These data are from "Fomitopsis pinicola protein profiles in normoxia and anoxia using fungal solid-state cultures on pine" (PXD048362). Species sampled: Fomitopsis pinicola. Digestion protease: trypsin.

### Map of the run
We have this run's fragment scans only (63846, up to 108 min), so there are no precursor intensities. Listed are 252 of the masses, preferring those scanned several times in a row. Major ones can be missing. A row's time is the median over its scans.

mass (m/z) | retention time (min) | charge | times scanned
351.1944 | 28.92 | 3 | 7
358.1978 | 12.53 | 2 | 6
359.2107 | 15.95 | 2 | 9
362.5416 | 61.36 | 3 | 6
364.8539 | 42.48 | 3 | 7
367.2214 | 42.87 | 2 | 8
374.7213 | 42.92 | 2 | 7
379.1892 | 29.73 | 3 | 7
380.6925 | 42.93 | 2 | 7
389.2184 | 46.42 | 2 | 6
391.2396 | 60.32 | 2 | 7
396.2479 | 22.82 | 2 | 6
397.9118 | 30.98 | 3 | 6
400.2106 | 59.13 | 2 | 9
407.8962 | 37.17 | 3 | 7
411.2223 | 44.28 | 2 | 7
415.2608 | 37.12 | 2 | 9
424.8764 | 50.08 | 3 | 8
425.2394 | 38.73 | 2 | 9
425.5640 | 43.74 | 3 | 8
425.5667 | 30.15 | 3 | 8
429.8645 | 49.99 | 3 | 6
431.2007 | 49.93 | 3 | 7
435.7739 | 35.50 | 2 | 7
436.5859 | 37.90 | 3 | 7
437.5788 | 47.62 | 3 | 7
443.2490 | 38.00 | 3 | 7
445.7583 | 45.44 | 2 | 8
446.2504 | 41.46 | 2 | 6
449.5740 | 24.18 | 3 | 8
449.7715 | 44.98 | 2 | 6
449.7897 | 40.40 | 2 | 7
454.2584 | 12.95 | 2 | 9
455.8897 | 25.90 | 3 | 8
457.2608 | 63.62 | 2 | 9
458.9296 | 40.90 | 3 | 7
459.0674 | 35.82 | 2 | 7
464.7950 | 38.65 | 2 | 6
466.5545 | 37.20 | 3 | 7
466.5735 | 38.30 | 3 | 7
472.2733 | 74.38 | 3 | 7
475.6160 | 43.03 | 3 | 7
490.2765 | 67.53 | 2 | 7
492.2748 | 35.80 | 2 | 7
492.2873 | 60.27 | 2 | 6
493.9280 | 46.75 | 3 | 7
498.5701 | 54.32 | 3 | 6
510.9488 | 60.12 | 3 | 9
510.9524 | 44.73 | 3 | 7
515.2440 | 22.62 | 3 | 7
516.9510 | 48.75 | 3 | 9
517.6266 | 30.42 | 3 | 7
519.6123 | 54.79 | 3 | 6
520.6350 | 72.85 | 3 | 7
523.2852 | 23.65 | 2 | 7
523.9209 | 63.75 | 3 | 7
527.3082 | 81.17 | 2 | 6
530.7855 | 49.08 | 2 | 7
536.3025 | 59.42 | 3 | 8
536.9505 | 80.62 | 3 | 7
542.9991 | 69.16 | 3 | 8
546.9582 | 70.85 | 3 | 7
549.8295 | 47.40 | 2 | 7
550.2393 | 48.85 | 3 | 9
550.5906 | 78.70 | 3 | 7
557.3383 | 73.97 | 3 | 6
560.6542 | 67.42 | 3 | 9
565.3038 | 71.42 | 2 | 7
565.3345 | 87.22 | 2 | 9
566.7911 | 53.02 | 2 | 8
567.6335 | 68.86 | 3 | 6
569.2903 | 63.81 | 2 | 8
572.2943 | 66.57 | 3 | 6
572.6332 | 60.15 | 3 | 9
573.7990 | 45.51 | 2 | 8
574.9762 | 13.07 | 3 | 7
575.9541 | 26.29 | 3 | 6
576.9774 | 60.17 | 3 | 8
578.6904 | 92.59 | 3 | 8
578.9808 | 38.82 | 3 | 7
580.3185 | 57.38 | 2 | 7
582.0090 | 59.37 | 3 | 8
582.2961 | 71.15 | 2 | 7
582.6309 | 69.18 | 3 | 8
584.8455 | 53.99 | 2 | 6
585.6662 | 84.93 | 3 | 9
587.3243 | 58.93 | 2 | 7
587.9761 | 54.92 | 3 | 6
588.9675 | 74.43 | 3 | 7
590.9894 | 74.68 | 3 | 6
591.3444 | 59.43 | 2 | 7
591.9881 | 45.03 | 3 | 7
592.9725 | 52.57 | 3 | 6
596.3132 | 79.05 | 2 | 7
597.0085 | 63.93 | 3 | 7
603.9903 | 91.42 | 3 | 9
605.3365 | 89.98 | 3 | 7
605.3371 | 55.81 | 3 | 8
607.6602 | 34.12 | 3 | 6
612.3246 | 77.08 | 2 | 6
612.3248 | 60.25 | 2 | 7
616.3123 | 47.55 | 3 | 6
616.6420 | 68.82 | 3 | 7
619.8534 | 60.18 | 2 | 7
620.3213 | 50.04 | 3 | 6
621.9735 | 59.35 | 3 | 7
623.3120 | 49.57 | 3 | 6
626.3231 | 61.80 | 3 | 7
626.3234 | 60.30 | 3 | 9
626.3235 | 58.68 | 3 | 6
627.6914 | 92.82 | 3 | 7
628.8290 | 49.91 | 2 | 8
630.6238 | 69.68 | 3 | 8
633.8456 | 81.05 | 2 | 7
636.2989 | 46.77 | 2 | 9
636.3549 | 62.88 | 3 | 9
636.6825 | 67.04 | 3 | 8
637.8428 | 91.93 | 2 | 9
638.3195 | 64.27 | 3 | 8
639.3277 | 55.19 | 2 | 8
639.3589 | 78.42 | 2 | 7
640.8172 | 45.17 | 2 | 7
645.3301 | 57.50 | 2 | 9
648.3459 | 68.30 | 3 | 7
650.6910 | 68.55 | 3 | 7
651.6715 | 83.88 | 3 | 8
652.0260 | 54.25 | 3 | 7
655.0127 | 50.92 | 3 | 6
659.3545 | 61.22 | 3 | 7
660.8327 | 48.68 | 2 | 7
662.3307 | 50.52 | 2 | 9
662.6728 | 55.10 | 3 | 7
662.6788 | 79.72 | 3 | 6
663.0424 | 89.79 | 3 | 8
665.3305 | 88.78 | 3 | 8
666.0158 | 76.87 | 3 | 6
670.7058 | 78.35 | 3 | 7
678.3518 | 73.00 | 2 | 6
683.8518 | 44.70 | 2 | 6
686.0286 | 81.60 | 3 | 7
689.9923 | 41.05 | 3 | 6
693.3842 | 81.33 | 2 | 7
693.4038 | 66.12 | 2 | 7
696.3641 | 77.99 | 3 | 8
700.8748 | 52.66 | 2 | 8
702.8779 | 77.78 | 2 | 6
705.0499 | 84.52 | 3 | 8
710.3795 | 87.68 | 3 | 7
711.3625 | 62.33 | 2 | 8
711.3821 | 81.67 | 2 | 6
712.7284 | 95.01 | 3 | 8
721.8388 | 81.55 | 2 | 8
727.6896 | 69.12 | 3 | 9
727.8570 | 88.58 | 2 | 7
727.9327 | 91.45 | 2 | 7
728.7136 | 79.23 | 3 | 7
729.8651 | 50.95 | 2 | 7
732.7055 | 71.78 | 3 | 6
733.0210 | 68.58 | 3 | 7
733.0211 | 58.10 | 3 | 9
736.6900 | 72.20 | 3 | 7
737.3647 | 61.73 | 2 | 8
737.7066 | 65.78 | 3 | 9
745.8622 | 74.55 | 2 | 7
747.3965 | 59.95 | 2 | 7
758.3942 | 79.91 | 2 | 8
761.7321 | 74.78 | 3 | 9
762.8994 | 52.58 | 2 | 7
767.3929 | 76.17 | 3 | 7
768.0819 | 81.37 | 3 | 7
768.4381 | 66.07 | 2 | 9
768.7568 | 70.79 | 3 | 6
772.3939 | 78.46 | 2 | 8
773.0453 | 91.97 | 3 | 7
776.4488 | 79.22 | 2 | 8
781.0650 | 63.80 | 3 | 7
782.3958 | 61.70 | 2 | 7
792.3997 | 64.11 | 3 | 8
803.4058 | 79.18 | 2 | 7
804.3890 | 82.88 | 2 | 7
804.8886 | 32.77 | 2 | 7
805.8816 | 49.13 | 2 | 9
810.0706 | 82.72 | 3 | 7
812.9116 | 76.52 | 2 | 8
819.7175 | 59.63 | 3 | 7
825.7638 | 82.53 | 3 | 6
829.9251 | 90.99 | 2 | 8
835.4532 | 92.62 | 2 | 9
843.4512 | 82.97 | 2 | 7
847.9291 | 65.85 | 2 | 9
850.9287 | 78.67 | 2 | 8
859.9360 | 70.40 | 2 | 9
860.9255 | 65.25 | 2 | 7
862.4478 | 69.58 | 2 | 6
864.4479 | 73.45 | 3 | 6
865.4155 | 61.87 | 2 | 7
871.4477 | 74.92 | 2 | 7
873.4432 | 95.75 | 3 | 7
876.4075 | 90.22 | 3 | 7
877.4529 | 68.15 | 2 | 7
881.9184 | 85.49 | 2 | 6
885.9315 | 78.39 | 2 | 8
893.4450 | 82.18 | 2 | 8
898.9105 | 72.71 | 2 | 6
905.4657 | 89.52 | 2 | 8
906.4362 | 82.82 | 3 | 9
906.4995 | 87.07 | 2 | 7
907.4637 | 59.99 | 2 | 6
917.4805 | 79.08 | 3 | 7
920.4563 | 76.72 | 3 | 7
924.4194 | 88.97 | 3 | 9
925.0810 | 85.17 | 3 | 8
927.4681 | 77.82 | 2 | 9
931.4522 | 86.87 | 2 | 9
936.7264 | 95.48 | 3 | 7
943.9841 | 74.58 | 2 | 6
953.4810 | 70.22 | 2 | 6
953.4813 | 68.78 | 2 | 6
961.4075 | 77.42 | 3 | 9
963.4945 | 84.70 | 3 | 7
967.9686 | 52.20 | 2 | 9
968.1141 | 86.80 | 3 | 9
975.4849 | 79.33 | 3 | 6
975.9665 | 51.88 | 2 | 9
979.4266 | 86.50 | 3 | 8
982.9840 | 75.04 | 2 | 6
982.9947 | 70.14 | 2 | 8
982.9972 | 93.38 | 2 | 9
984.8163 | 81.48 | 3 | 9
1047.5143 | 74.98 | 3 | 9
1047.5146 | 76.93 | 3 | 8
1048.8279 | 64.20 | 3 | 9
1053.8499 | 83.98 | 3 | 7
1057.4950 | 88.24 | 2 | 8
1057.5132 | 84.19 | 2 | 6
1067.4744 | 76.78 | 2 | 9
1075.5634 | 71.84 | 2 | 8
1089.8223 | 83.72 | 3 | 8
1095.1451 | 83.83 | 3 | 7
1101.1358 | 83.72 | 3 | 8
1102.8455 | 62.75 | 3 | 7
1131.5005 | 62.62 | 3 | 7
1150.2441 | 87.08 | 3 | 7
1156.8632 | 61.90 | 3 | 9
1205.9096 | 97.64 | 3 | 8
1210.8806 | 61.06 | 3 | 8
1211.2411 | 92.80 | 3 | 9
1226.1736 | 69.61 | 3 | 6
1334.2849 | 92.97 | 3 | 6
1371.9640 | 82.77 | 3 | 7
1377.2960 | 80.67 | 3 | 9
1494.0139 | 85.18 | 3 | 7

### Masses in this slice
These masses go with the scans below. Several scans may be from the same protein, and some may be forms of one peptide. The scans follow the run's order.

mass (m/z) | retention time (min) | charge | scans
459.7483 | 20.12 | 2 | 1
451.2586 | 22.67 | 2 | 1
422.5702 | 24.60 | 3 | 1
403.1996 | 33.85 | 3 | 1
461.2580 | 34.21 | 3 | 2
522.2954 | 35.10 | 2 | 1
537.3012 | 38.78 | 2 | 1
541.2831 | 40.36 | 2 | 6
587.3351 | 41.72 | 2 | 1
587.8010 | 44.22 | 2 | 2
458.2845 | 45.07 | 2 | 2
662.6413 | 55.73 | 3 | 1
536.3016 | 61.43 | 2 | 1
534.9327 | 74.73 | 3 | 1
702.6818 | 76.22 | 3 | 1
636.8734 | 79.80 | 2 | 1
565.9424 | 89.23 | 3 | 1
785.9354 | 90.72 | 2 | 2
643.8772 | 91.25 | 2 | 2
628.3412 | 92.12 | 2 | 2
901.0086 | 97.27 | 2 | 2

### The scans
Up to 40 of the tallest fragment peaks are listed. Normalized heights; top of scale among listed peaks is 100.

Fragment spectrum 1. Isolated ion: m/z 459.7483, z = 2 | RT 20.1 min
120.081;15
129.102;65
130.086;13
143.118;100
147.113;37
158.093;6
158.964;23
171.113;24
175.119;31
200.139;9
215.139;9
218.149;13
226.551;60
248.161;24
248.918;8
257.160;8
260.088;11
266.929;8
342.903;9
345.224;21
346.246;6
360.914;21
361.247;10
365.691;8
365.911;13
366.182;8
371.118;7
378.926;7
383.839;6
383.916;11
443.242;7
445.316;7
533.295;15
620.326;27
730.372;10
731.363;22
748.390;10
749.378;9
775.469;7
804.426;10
Matches: {"GLQSGDLTK": "firm"}
Protein: Nucleolar protein 56 (FOMPIDRAFT_1027507, S8G535, Fomitopsis schrenkii)
Annotation: 147.11 (y1) | 248.16 (y2) | 361.25 (y3) | 533.30 (y5) | 620.33 (y6) | 748.39 (y7) | 171.11 (b2) | 129.10 (y1-H2O) | 130.09 (y1-NH3) | 730.37 (y7-H2O) | 731.36 (y7-NH3) | 365.69 (y7-H2O++) | 366.18 (y7-NH3++) | 143.12 (a2) | 215.14 (internal-LT) | 260.09 (internal-SGD)

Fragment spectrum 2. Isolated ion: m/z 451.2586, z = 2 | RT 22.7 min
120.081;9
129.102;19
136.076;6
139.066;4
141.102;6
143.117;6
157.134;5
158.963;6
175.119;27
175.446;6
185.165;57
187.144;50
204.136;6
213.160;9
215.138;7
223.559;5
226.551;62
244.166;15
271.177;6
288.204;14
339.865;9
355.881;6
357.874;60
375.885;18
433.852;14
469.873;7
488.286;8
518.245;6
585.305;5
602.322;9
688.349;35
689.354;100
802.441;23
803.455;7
Matches: {"VLSNAELR": "firm"}
Protein: Serine/threonine-protein kinase TOR (FOMPIDRAFT_1030078, S8E905, Fomitopsis schrenkii)
Annotation: 175.12 (y1) | 288.20 (y2) | 488.29 (y4) | 602.32 (y5) | 689.35 (y6) | 802.44 (y7) | 213.16 (b2) | 271.18 (y2-NH3) | 585.31 (y5-NH3) | 185.17 (a2)

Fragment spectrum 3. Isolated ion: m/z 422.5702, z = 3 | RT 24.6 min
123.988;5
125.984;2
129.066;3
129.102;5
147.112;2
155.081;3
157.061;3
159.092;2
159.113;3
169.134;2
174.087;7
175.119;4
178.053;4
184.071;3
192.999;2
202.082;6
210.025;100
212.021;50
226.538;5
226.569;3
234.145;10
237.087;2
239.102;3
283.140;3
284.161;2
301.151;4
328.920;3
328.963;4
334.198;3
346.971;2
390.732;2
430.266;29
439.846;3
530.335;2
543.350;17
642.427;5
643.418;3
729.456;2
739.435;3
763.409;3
Matches: {"QANVVSHELIR": "good"}
Protein: Serine/threonine-protein kinase TOR (FOMPIDRAFT_1030078, S8E905, Fomitopsis schrenkii)
Annotation: 175.12 (y1) | 530.34 (y4) | 334.20 (y5++)

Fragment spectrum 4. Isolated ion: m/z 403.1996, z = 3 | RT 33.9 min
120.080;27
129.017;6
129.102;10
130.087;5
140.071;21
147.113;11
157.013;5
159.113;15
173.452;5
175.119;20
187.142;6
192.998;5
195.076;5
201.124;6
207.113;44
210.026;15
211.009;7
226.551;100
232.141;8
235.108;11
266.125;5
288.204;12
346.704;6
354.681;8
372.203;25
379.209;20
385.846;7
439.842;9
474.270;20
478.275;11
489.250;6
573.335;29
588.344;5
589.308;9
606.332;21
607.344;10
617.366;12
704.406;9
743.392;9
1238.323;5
Matches: {"ETSFHQVFGR": "firm"}
Protein: Serine/threonine-protein kinase TOR (FOMPIDRAFT_1030078, S8E905, Fomitopsis schrenkii)
Annotation: 175.12 (y1) | 232.14 (y2) | 379.21 (y3) | 478.28 (y4) | 606.33 (y5) | 743.39 (y6) | 372.20 (y6++) | 489.25 (y8++) | 589.31 (y5-NH3) | 120.08 (F immonium)

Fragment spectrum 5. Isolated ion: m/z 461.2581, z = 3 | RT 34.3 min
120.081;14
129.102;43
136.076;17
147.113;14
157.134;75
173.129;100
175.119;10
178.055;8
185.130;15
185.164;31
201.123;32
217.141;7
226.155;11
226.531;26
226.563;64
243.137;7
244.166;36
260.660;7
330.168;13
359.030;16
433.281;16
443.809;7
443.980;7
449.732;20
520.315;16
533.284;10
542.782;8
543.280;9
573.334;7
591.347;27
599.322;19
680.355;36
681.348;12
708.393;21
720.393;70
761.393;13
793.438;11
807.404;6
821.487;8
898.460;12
Matches: {"AILSVHQNQFPK": "firm"}
Protein: Serine/threonine-protein kinase TOR (FOMPIDRAFT_1030078, S8E905, Fomitopsis schrenkii)
Annotation: 147.11 (y1) | 244.17 (y2) | 761.39 (y6) | 898.46 (y7) | 449.73 (y7++) | 542.78 (y9++) | 599.32 (y10++) | 185.13 (b2) | 129.10 (y1-H2O) | 226.16 (y2-H2O) | 157.13 (a2) | 120.08 (F immonium) | 543.28 (y9++ isotope)

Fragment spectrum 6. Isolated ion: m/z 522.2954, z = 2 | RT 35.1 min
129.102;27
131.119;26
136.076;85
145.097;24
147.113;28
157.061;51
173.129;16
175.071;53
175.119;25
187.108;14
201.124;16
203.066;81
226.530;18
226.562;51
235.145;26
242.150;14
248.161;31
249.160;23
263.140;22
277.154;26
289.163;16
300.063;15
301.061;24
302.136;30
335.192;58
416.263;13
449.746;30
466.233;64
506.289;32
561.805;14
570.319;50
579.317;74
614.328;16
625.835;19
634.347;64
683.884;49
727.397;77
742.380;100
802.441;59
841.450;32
Matches: {"LQSALDLQR": "tentative", "LQSAIDLQR": "tentative"}
Protein: Serine/threonine-protein kinase TOR (FOMPIDRAFT_1030078, S8E905, Fomitopsis schrenkii)
Annotation (first sequence): 175.12 (y1) | 416.26 (y3) | 802.44 (y7) | 242.15 (b2)
Likely also present: SDVYIMSTK, 2+, precursor 522.26. Ions: 147.11 (y1) | 203.07 (b2) | 248.16 (y2) | 302.14 (b3) | 335.19 (y3) | 466.23 (y4) | 579.32 (y5) | 742.38 (y6) | 841.45 (y7)

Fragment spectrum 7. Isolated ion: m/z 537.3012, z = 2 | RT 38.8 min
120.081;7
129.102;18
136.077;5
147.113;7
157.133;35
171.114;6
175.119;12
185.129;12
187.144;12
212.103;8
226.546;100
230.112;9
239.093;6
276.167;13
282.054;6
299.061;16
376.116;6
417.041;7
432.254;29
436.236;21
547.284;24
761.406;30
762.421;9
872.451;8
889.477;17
Matches: {"AIQTIDGLSR": "firm"}
Protein: Serine/threonine-protein kinase TOR (FOMPIDRAFT_1030078, S8E905, Fomitopsis schrenkii)
Annotation: 175.12 (y1) | 432.25 (y4) | 547.28 (y5) | 761.41 (y7) | 889.48 (y8) | 185.13 (b2) | 872.45 (y8-NH3) | 436.24 (y8-H2O++) | 157.13 (a2) | 171.11 (internal-GL) | 212.10 (internal-QT-H2O) | 230.11 (internal-QT)

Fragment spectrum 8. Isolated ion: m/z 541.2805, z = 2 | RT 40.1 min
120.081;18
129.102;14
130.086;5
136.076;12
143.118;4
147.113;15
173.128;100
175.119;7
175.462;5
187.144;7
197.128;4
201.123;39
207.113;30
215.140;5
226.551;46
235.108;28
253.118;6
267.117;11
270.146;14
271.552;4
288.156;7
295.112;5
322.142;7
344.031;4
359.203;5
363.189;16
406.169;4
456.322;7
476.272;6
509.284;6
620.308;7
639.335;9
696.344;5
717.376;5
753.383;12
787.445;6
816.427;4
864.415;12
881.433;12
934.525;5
Matches: {"SLQNYLSEK": "firm"}
Protein: Nucleolar protein 56 (FOMPIDRAFT_1027507, S8G535, Fomitopsis schrenkii)
Annotation: 147.11 (y1) | 363.19 (y3) | 476.27 (y4) | 639.34 (y5) | 753.38 (y6) | 881.43 (y7) | 201.12 (b2) | 129.10 (y1-H2O) | 130.09 (y1-NH3) | 864.42 (y7-NH3) | 173.13 (a2) | 136.08 (Y immonium)

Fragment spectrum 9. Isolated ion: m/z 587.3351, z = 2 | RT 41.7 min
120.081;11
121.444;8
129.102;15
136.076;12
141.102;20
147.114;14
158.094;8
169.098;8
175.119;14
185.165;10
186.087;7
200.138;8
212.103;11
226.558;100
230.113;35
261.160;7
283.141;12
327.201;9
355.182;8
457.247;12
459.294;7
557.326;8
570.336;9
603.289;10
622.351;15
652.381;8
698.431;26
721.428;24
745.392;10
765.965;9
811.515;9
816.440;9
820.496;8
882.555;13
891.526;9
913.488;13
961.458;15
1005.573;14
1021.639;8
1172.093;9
Matches: {"APNAVVYAQLK": "firm"}
Protein: Serine/threonine-protein kinase TOR (FOMPIDRAFT_1030078, S8E905, Fomitopsis schrenkii)
Annotation: 147.11 (y1) | 459.29 (y4) | 721.43 (y6) | 820.50 (y7) | 891.53 (y8) | 1005.57 (y9) | 169.10 (b2) | 283.14 (b3) | 129.10 (y1-H2O) | 141.10 (a2) | 136.08 (Y immonium)

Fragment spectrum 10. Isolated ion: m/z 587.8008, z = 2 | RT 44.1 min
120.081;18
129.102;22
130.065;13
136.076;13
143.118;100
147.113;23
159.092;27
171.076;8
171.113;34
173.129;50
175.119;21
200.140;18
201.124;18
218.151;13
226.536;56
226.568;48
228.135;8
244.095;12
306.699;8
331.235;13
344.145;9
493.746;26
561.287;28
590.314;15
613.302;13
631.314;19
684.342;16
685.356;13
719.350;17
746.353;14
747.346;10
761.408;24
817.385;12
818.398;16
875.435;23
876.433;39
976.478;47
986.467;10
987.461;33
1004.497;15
Matches: {"AVQDSIDDLAK": "firm"}
Protein: Nucleolar protein 56 (FOMPIDRAFT_1027507, S8G535, Fomitopsis schrenkii)
Annotation: 147.11 (y1) | 218.15 (y2) | 331.24 (y3) | 561.29 (y5) | 761.41 (y7) | 876.43 (y8) | 1004.50 (y9) | 171.11 (b2) | 129.10 (y1-H2O) | 200.14 (y2-H2O) | 201.12 (y2-NH3) | 987.46 (y9-NH3) | 493.75 (y9-H2O++) | 143.12 (a2) | 228.14 (internal-VQ) | 244.10 (internal-QD) | 344.15 (internal-IDD)

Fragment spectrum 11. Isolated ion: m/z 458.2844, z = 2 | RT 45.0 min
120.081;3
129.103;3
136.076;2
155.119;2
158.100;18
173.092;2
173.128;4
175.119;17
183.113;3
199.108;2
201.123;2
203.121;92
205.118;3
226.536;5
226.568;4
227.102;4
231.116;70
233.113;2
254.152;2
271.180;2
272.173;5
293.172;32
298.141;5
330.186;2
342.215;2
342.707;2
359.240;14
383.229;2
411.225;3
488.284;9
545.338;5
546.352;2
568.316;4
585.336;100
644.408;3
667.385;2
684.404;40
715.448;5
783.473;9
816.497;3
Matches: {"VTAVSLIGR": "good"}
Protein: Serine/threonine-protein kinase TOR (FOMPIDRAFT_1030078, S8E905, Fomitopsis schrenkii)
Annotation: 175.12 (y1) | 545.34 (y5) | 644.41 (y6) | 715.45 (y7) | 816.50 (y8) | 201.12 (b2) | 183.11 (b2-H2O) | 254.15 (b3-H2O) | 173.13 (a2)
Likely also present: MVVPEALR, 2+, precursor 457.76. Ions: 231.12 (b2) | 330.19 (b3) | 359.24 (y3) | 488.28 (y4) | 585.34 (y5) | 684.40 (y6) | 783.47 (y7)

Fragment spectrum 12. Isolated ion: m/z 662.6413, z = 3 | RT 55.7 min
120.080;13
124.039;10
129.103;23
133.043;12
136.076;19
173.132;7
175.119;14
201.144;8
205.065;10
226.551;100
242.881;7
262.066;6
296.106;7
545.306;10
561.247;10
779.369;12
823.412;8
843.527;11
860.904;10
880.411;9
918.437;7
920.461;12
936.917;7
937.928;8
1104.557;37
Matches: {"IDC(+57.02)YSDKPSPMFGEALR": "good"}
Protein: Nucleolar protein 56 (FOMPIDRAFT_1027507, S8G535, Fomitopsis schrenkii)
Annotation: 175.12 (y1) | 545.31 (y5) | 823.41 (y7) | 920.46 (y8) | 1104.56 (y10) | 936.92 (y16++) | 120.08 (F immonium) | 133.04 (C(cam) immonium) | 136.08 (Y immonium)

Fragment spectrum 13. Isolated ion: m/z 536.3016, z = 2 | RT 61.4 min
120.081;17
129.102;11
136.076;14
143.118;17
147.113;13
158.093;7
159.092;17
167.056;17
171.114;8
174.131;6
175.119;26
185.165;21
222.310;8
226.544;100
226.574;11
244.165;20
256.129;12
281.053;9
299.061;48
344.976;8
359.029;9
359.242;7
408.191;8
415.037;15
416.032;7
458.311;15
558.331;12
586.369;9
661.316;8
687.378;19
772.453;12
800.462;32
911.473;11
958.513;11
Matches: {"LGEWQVALR": "firm"}
Protein: Serine/threonine-protein kinase TOR (FOMPIDRAFT_1030078, S8E905, Fomitopsis schrenkii)
Annotation: 175.12 (y1) | 359.24 (y3) | 458.31 (y4) | 586.37 (y5) | 772.45 (y6) | 958.51 (y8) | 171.11 (b2) | 158.09 (y1-NH3) | 143.12 (a2) | 159.09 (W immonium)

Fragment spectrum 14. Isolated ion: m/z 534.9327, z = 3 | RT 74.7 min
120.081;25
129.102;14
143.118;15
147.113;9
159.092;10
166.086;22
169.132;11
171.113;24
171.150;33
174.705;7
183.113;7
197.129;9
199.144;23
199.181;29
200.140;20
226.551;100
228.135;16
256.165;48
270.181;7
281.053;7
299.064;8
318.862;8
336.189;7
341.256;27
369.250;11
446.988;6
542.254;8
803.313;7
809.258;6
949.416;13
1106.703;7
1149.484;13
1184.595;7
Matches: {"LLNLAEFMEHEEK": "good"}
Protein: Serine/threonine-protein kinase TOR (FOMPIDRAFT_1030078, S8E905, Fomitopsis schrenkii)
Annotation: 147.11 (y1) | 542.25 (y4) | 949.42 (y7) | 1149.48 (y9) | 129.10 (y1-H2O) | 199.18 (a2) | 120.08 (F immonium)

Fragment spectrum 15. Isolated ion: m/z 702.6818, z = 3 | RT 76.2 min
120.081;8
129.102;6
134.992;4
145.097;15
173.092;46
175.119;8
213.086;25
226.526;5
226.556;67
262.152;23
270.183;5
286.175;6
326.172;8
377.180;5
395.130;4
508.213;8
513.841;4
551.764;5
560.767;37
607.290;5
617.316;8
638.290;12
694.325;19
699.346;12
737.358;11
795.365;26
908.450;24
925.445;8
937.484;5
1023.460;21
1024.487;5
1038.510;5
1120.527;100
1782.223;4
Matches: {"ARDQLDPELMSLVGEGYGR": "good"}
Protein: Serine/threonine-protein kinase TOR (FOMPIDRAFT_1030078, S8E905, Fomitopsis schrenkii)
Annotation: 175.12 (y1) | 638.29 (y6) | 737.36 (y7) | 937.48 (y9) | 699.35 (b6) | 925.45 (b8) | 1038.51 (b9)
Likely also present: TALPDLTSVMDSR, 2+, precursor 703.35. Ions: 173.09 (b2) | 262.15 (y2) | 286.18 (b3) | 377.18 (y3) | 607.29 (y5) | 795.37 (y7) | 908.45 (y8) | 1120.53 (y10)

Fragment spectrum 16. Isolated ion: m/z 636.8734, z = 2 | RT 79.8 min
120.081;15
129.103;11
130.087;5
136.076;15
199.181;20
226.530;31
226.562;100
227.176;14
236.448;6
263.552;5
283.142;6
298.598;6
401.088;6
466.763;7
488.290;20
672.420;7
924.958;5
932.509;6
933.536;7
Matches: {"LINPYAIPMLK": "good"}
Protein: Serine/threonine-protein kinase TOR (FOMPIDRAFT_1030078, S8E905, Fomitopsis schrenkii)
Annotation: 488.29 (y4) | 672.42 (y6) | 932.51 (y8) | 466.76 (y8++) | 227.18 (b2) | 129.10 (y1-H2O) | 130.09 (y1-NH3) | 199.18 (a2) | 136.08 (Y immonium)

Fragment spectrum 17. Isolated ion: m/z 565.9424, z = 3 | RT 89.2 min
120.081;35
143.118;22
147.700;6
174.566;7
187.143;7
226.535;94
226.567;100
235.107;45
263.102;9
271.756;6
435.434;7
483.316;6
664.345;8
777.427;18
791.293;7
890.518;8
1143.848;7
Matches: {"DFDFSGHILNEFVR": "good"}
Protein: Serine/threonine-protein kinase TOR (FOMPIDRAFT_1030078, S8E905, Fomitopsis schrenkii)
Annotation: 664.35 (y5) | 777.43 (y6) | 890.52 (y7) | 263.10 (b2) | 235.11 (a2) | 120.08 (F immonium)

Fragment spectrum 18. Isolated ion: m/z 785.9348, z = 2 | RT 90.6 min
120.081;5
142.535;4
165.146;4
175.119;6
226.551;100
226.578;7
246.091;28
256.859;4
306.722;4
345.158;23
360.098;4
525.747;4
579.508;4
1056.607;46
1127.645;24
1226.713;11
Matches: {"MNVVAPSLTALLGER": "good"}
Protein: Nucleolar protein 56 (FOMPIDRAFT_1027507, S8G535, Fomitopsis schrenkii)
Annotation: 175.12 (y1) | 1056.61 (y10) | 1127.65 (y11) | 1226.71 (y12) | 246.09 (b2) | 345.16 (b3)

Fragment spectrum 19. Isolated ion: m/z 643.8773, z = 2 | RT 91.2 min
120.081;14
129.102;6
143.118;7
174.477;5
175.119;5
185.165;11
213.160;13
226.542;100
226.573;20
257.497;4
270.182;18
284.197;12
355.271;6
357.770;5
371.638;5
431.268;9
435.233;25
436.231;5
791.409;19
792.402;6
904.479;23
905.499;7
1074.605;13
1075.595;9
Matches: {"VLGILGALDPYR": "firm"}
Protein: Serine/threonine-protein kinase TOR (FOMPIDRAFT_1030078, S8E905, Fomitopsis schrenkii)
Annotation: 175.12 (y1) | 435.23 (y3) | 791.41 (y7) | 904.48 (y8) | 1074.61 (y10) | 213.16 (b2) | 270.18 (b3) | 185.17 (a2) | 284.20 (internal-LGI)

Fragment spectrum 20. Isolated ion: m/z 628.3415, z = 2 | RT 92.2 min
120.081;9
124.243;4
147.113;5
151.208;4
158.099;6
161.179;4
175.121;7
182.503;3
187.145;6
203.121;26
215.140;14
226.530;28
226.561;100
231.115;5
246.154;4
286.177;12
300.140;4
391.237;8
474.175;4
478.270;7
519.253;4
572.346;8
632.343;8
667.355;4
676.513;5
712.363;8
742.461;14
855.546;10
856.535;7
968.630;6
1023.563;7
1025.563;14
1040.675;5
Matches: {"MVSLISFSPFK": "firm"}
Protein: Nucleolar protein 56 (FOMPIDRAFT_1027507, S8G535, Fomitopsis schrenkii)
Annotation: 147.11 (y1) | 391.24 (y3) | 478.27 (y4) | 712.36 (y6) | 1025.56 (y9) | 231.12 (b2) | 300.14 (b3-H2O) | 203.12 (a2) | 120.08 (F immonium)
Likely also present: TLAILGLGGIGLR, 2+, precursor 627.40. Ions: 175.12 (y1) | 215.14 (b2) | 286.18 (b3) | 742.46 (y8) | 855.55 (y9) | 968.63 (y10)

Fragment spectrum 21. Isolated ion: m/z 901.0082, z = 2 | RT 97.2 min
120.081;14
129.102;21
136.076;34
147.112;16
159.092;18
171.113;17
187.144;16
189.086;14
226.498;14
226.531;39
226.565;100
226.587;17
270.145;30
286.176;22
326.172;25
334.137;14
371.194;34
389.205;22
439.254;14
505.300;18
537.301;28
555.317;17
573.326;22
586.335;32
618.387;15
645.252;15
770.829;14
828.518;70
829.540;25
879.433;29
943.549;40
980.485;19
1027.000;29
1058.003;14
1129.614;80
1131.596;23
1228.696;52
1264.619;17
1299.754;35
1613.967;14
Matches: {"STVTLAVWDPILASSIK": "firm"}
Protein: Nucleolar protein 56 (FOMPIDRAFT_1027507, S8G535, Fomitopsis schrenkii)
Annotation: 147.11 (y1) | 505.30 (y5) | 618.39 (y6) | 828.52 (y8) | 943.55 (y9) | 1129.61 (y10) | 1228.70 (y11) | 1299.75 (y12) | 189.09 (b2) | 389.21 (b4) | 573.33 (b6) | 129.10 (y1-H2O) | 270.15 (b3-H2O) | 371.19 (b4-H2O) | 555.32 (b6-H2O) | 171.11 (internal-AV) | 286.18 (internal-TLA) | 326.17 (internal-DPI) | 439.25 (internal-DPIL) | 159.09 (W immonium)

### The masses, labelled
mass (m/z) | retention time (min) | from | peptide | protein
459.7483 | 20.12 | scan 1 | GLQSGDLTK | Nucleolar protein 56 (S8G535)
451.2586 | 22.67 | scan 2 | VLSNAELR | Serine/threonine-protein kinase TOR (S8E905)
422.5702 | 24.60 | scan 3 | QANVVSHELIR | Serine/threonine-protein kinase TOR (S8E905)
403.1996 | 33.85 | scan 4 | ETSFHQVFGR | Serine/threonine-protein kinase TOR (S8E905)
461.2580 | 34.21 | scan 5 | AILSVHQNQFPK | Serine/threonine-protein kinase TOR (S8E905)
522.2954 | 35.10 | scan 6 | LQSALDLQR (I or L uncertain) | Serine/threonine-protein kinase TOR (S8E905)
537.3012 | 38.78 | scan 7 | AIQTIDGLSR | Serine/threonine-protein kinase TOR (S8E905)
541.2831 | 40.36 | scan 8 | SLQNYLSEK | Nucleolar protein 56 (S8G535)
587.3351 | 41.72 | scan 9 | APNAVVYAQLK | Serine/threonine-protein kinase TOR (S8E905)
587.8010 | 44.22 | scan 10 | AVQDSIDDLAK | Nucleolar protein 56 (S8G535)
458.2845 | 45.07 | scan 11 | VTAVSLIGR | Serine/threonine-protein kinase TOR (S8E905)
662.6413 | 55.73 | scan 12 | IDC(+57.02)YSDKPSPMFGEALR | Nucleolar protein 56 (S8G535)
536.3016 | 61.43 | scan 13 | LGEWQVALR | Serine/threonine-protein kinase TOR (S8E905)
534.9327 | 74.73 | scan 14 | LLNLAEFMEHEEK | Serine/threonine-protein kinase TOR (S8E905)
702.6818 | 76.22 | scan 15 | ARDQLDPELMSLVGEGYGR | Serine/threonine-protein kinase TOR (S8E905)
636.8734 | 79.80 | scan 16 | LINPYAIPMLK | Serine/threonine-protein kinase TOR (S8E905)
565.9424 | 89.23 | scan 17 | DFDFSGHILNEFVR | Serine/threonine-protein kinase TOR (S8E905)
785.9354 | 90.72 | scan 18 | MNVVAPSLTALLGER | Nucleolar protein 56 (S8G535)
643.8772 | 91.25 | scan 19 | VLGILGALDPYR | Serine/threonine-protein kinase TOR (S8E905)
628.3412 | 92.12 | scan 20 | MVSLISFSPFK | Nucleolar protein 56 (S8G535)
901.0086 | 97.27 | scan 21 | STVTLAVWDPILASSIK | Nucleolar protein 56 (S8G535)

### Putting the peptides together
- Scans 1, 8, 10, 12, 18, 20 and 21: 7 peptides of Nucleolar protein 56 (FOMPIDRAFT_1027507, S8G535, Fomitopsis schrenkii). These scans cover residues 31-41, 45-55, 91-107, 137-145, 283-306 and 385-401 of its 531 residues.
- Scans 2, 3, 4, 5, 6, 7, 9, 11, 13, 14, 15, 16, 17 and 19: 14 peptides of Serine/threonine-protein kinase TOR (FOMPIDRAFT_1030078, S8E905, Fomitopsis schrenkii). These scans cover residues 28-36, 505-518, 618-626, 676-686, 791-802, 1028-1037, 1055-1062, 1241-1253, 1426-1437, 1445-1463, 1570-1580, 1640-1648, 1838-1848 and 1897-1906 of its 2366 residues.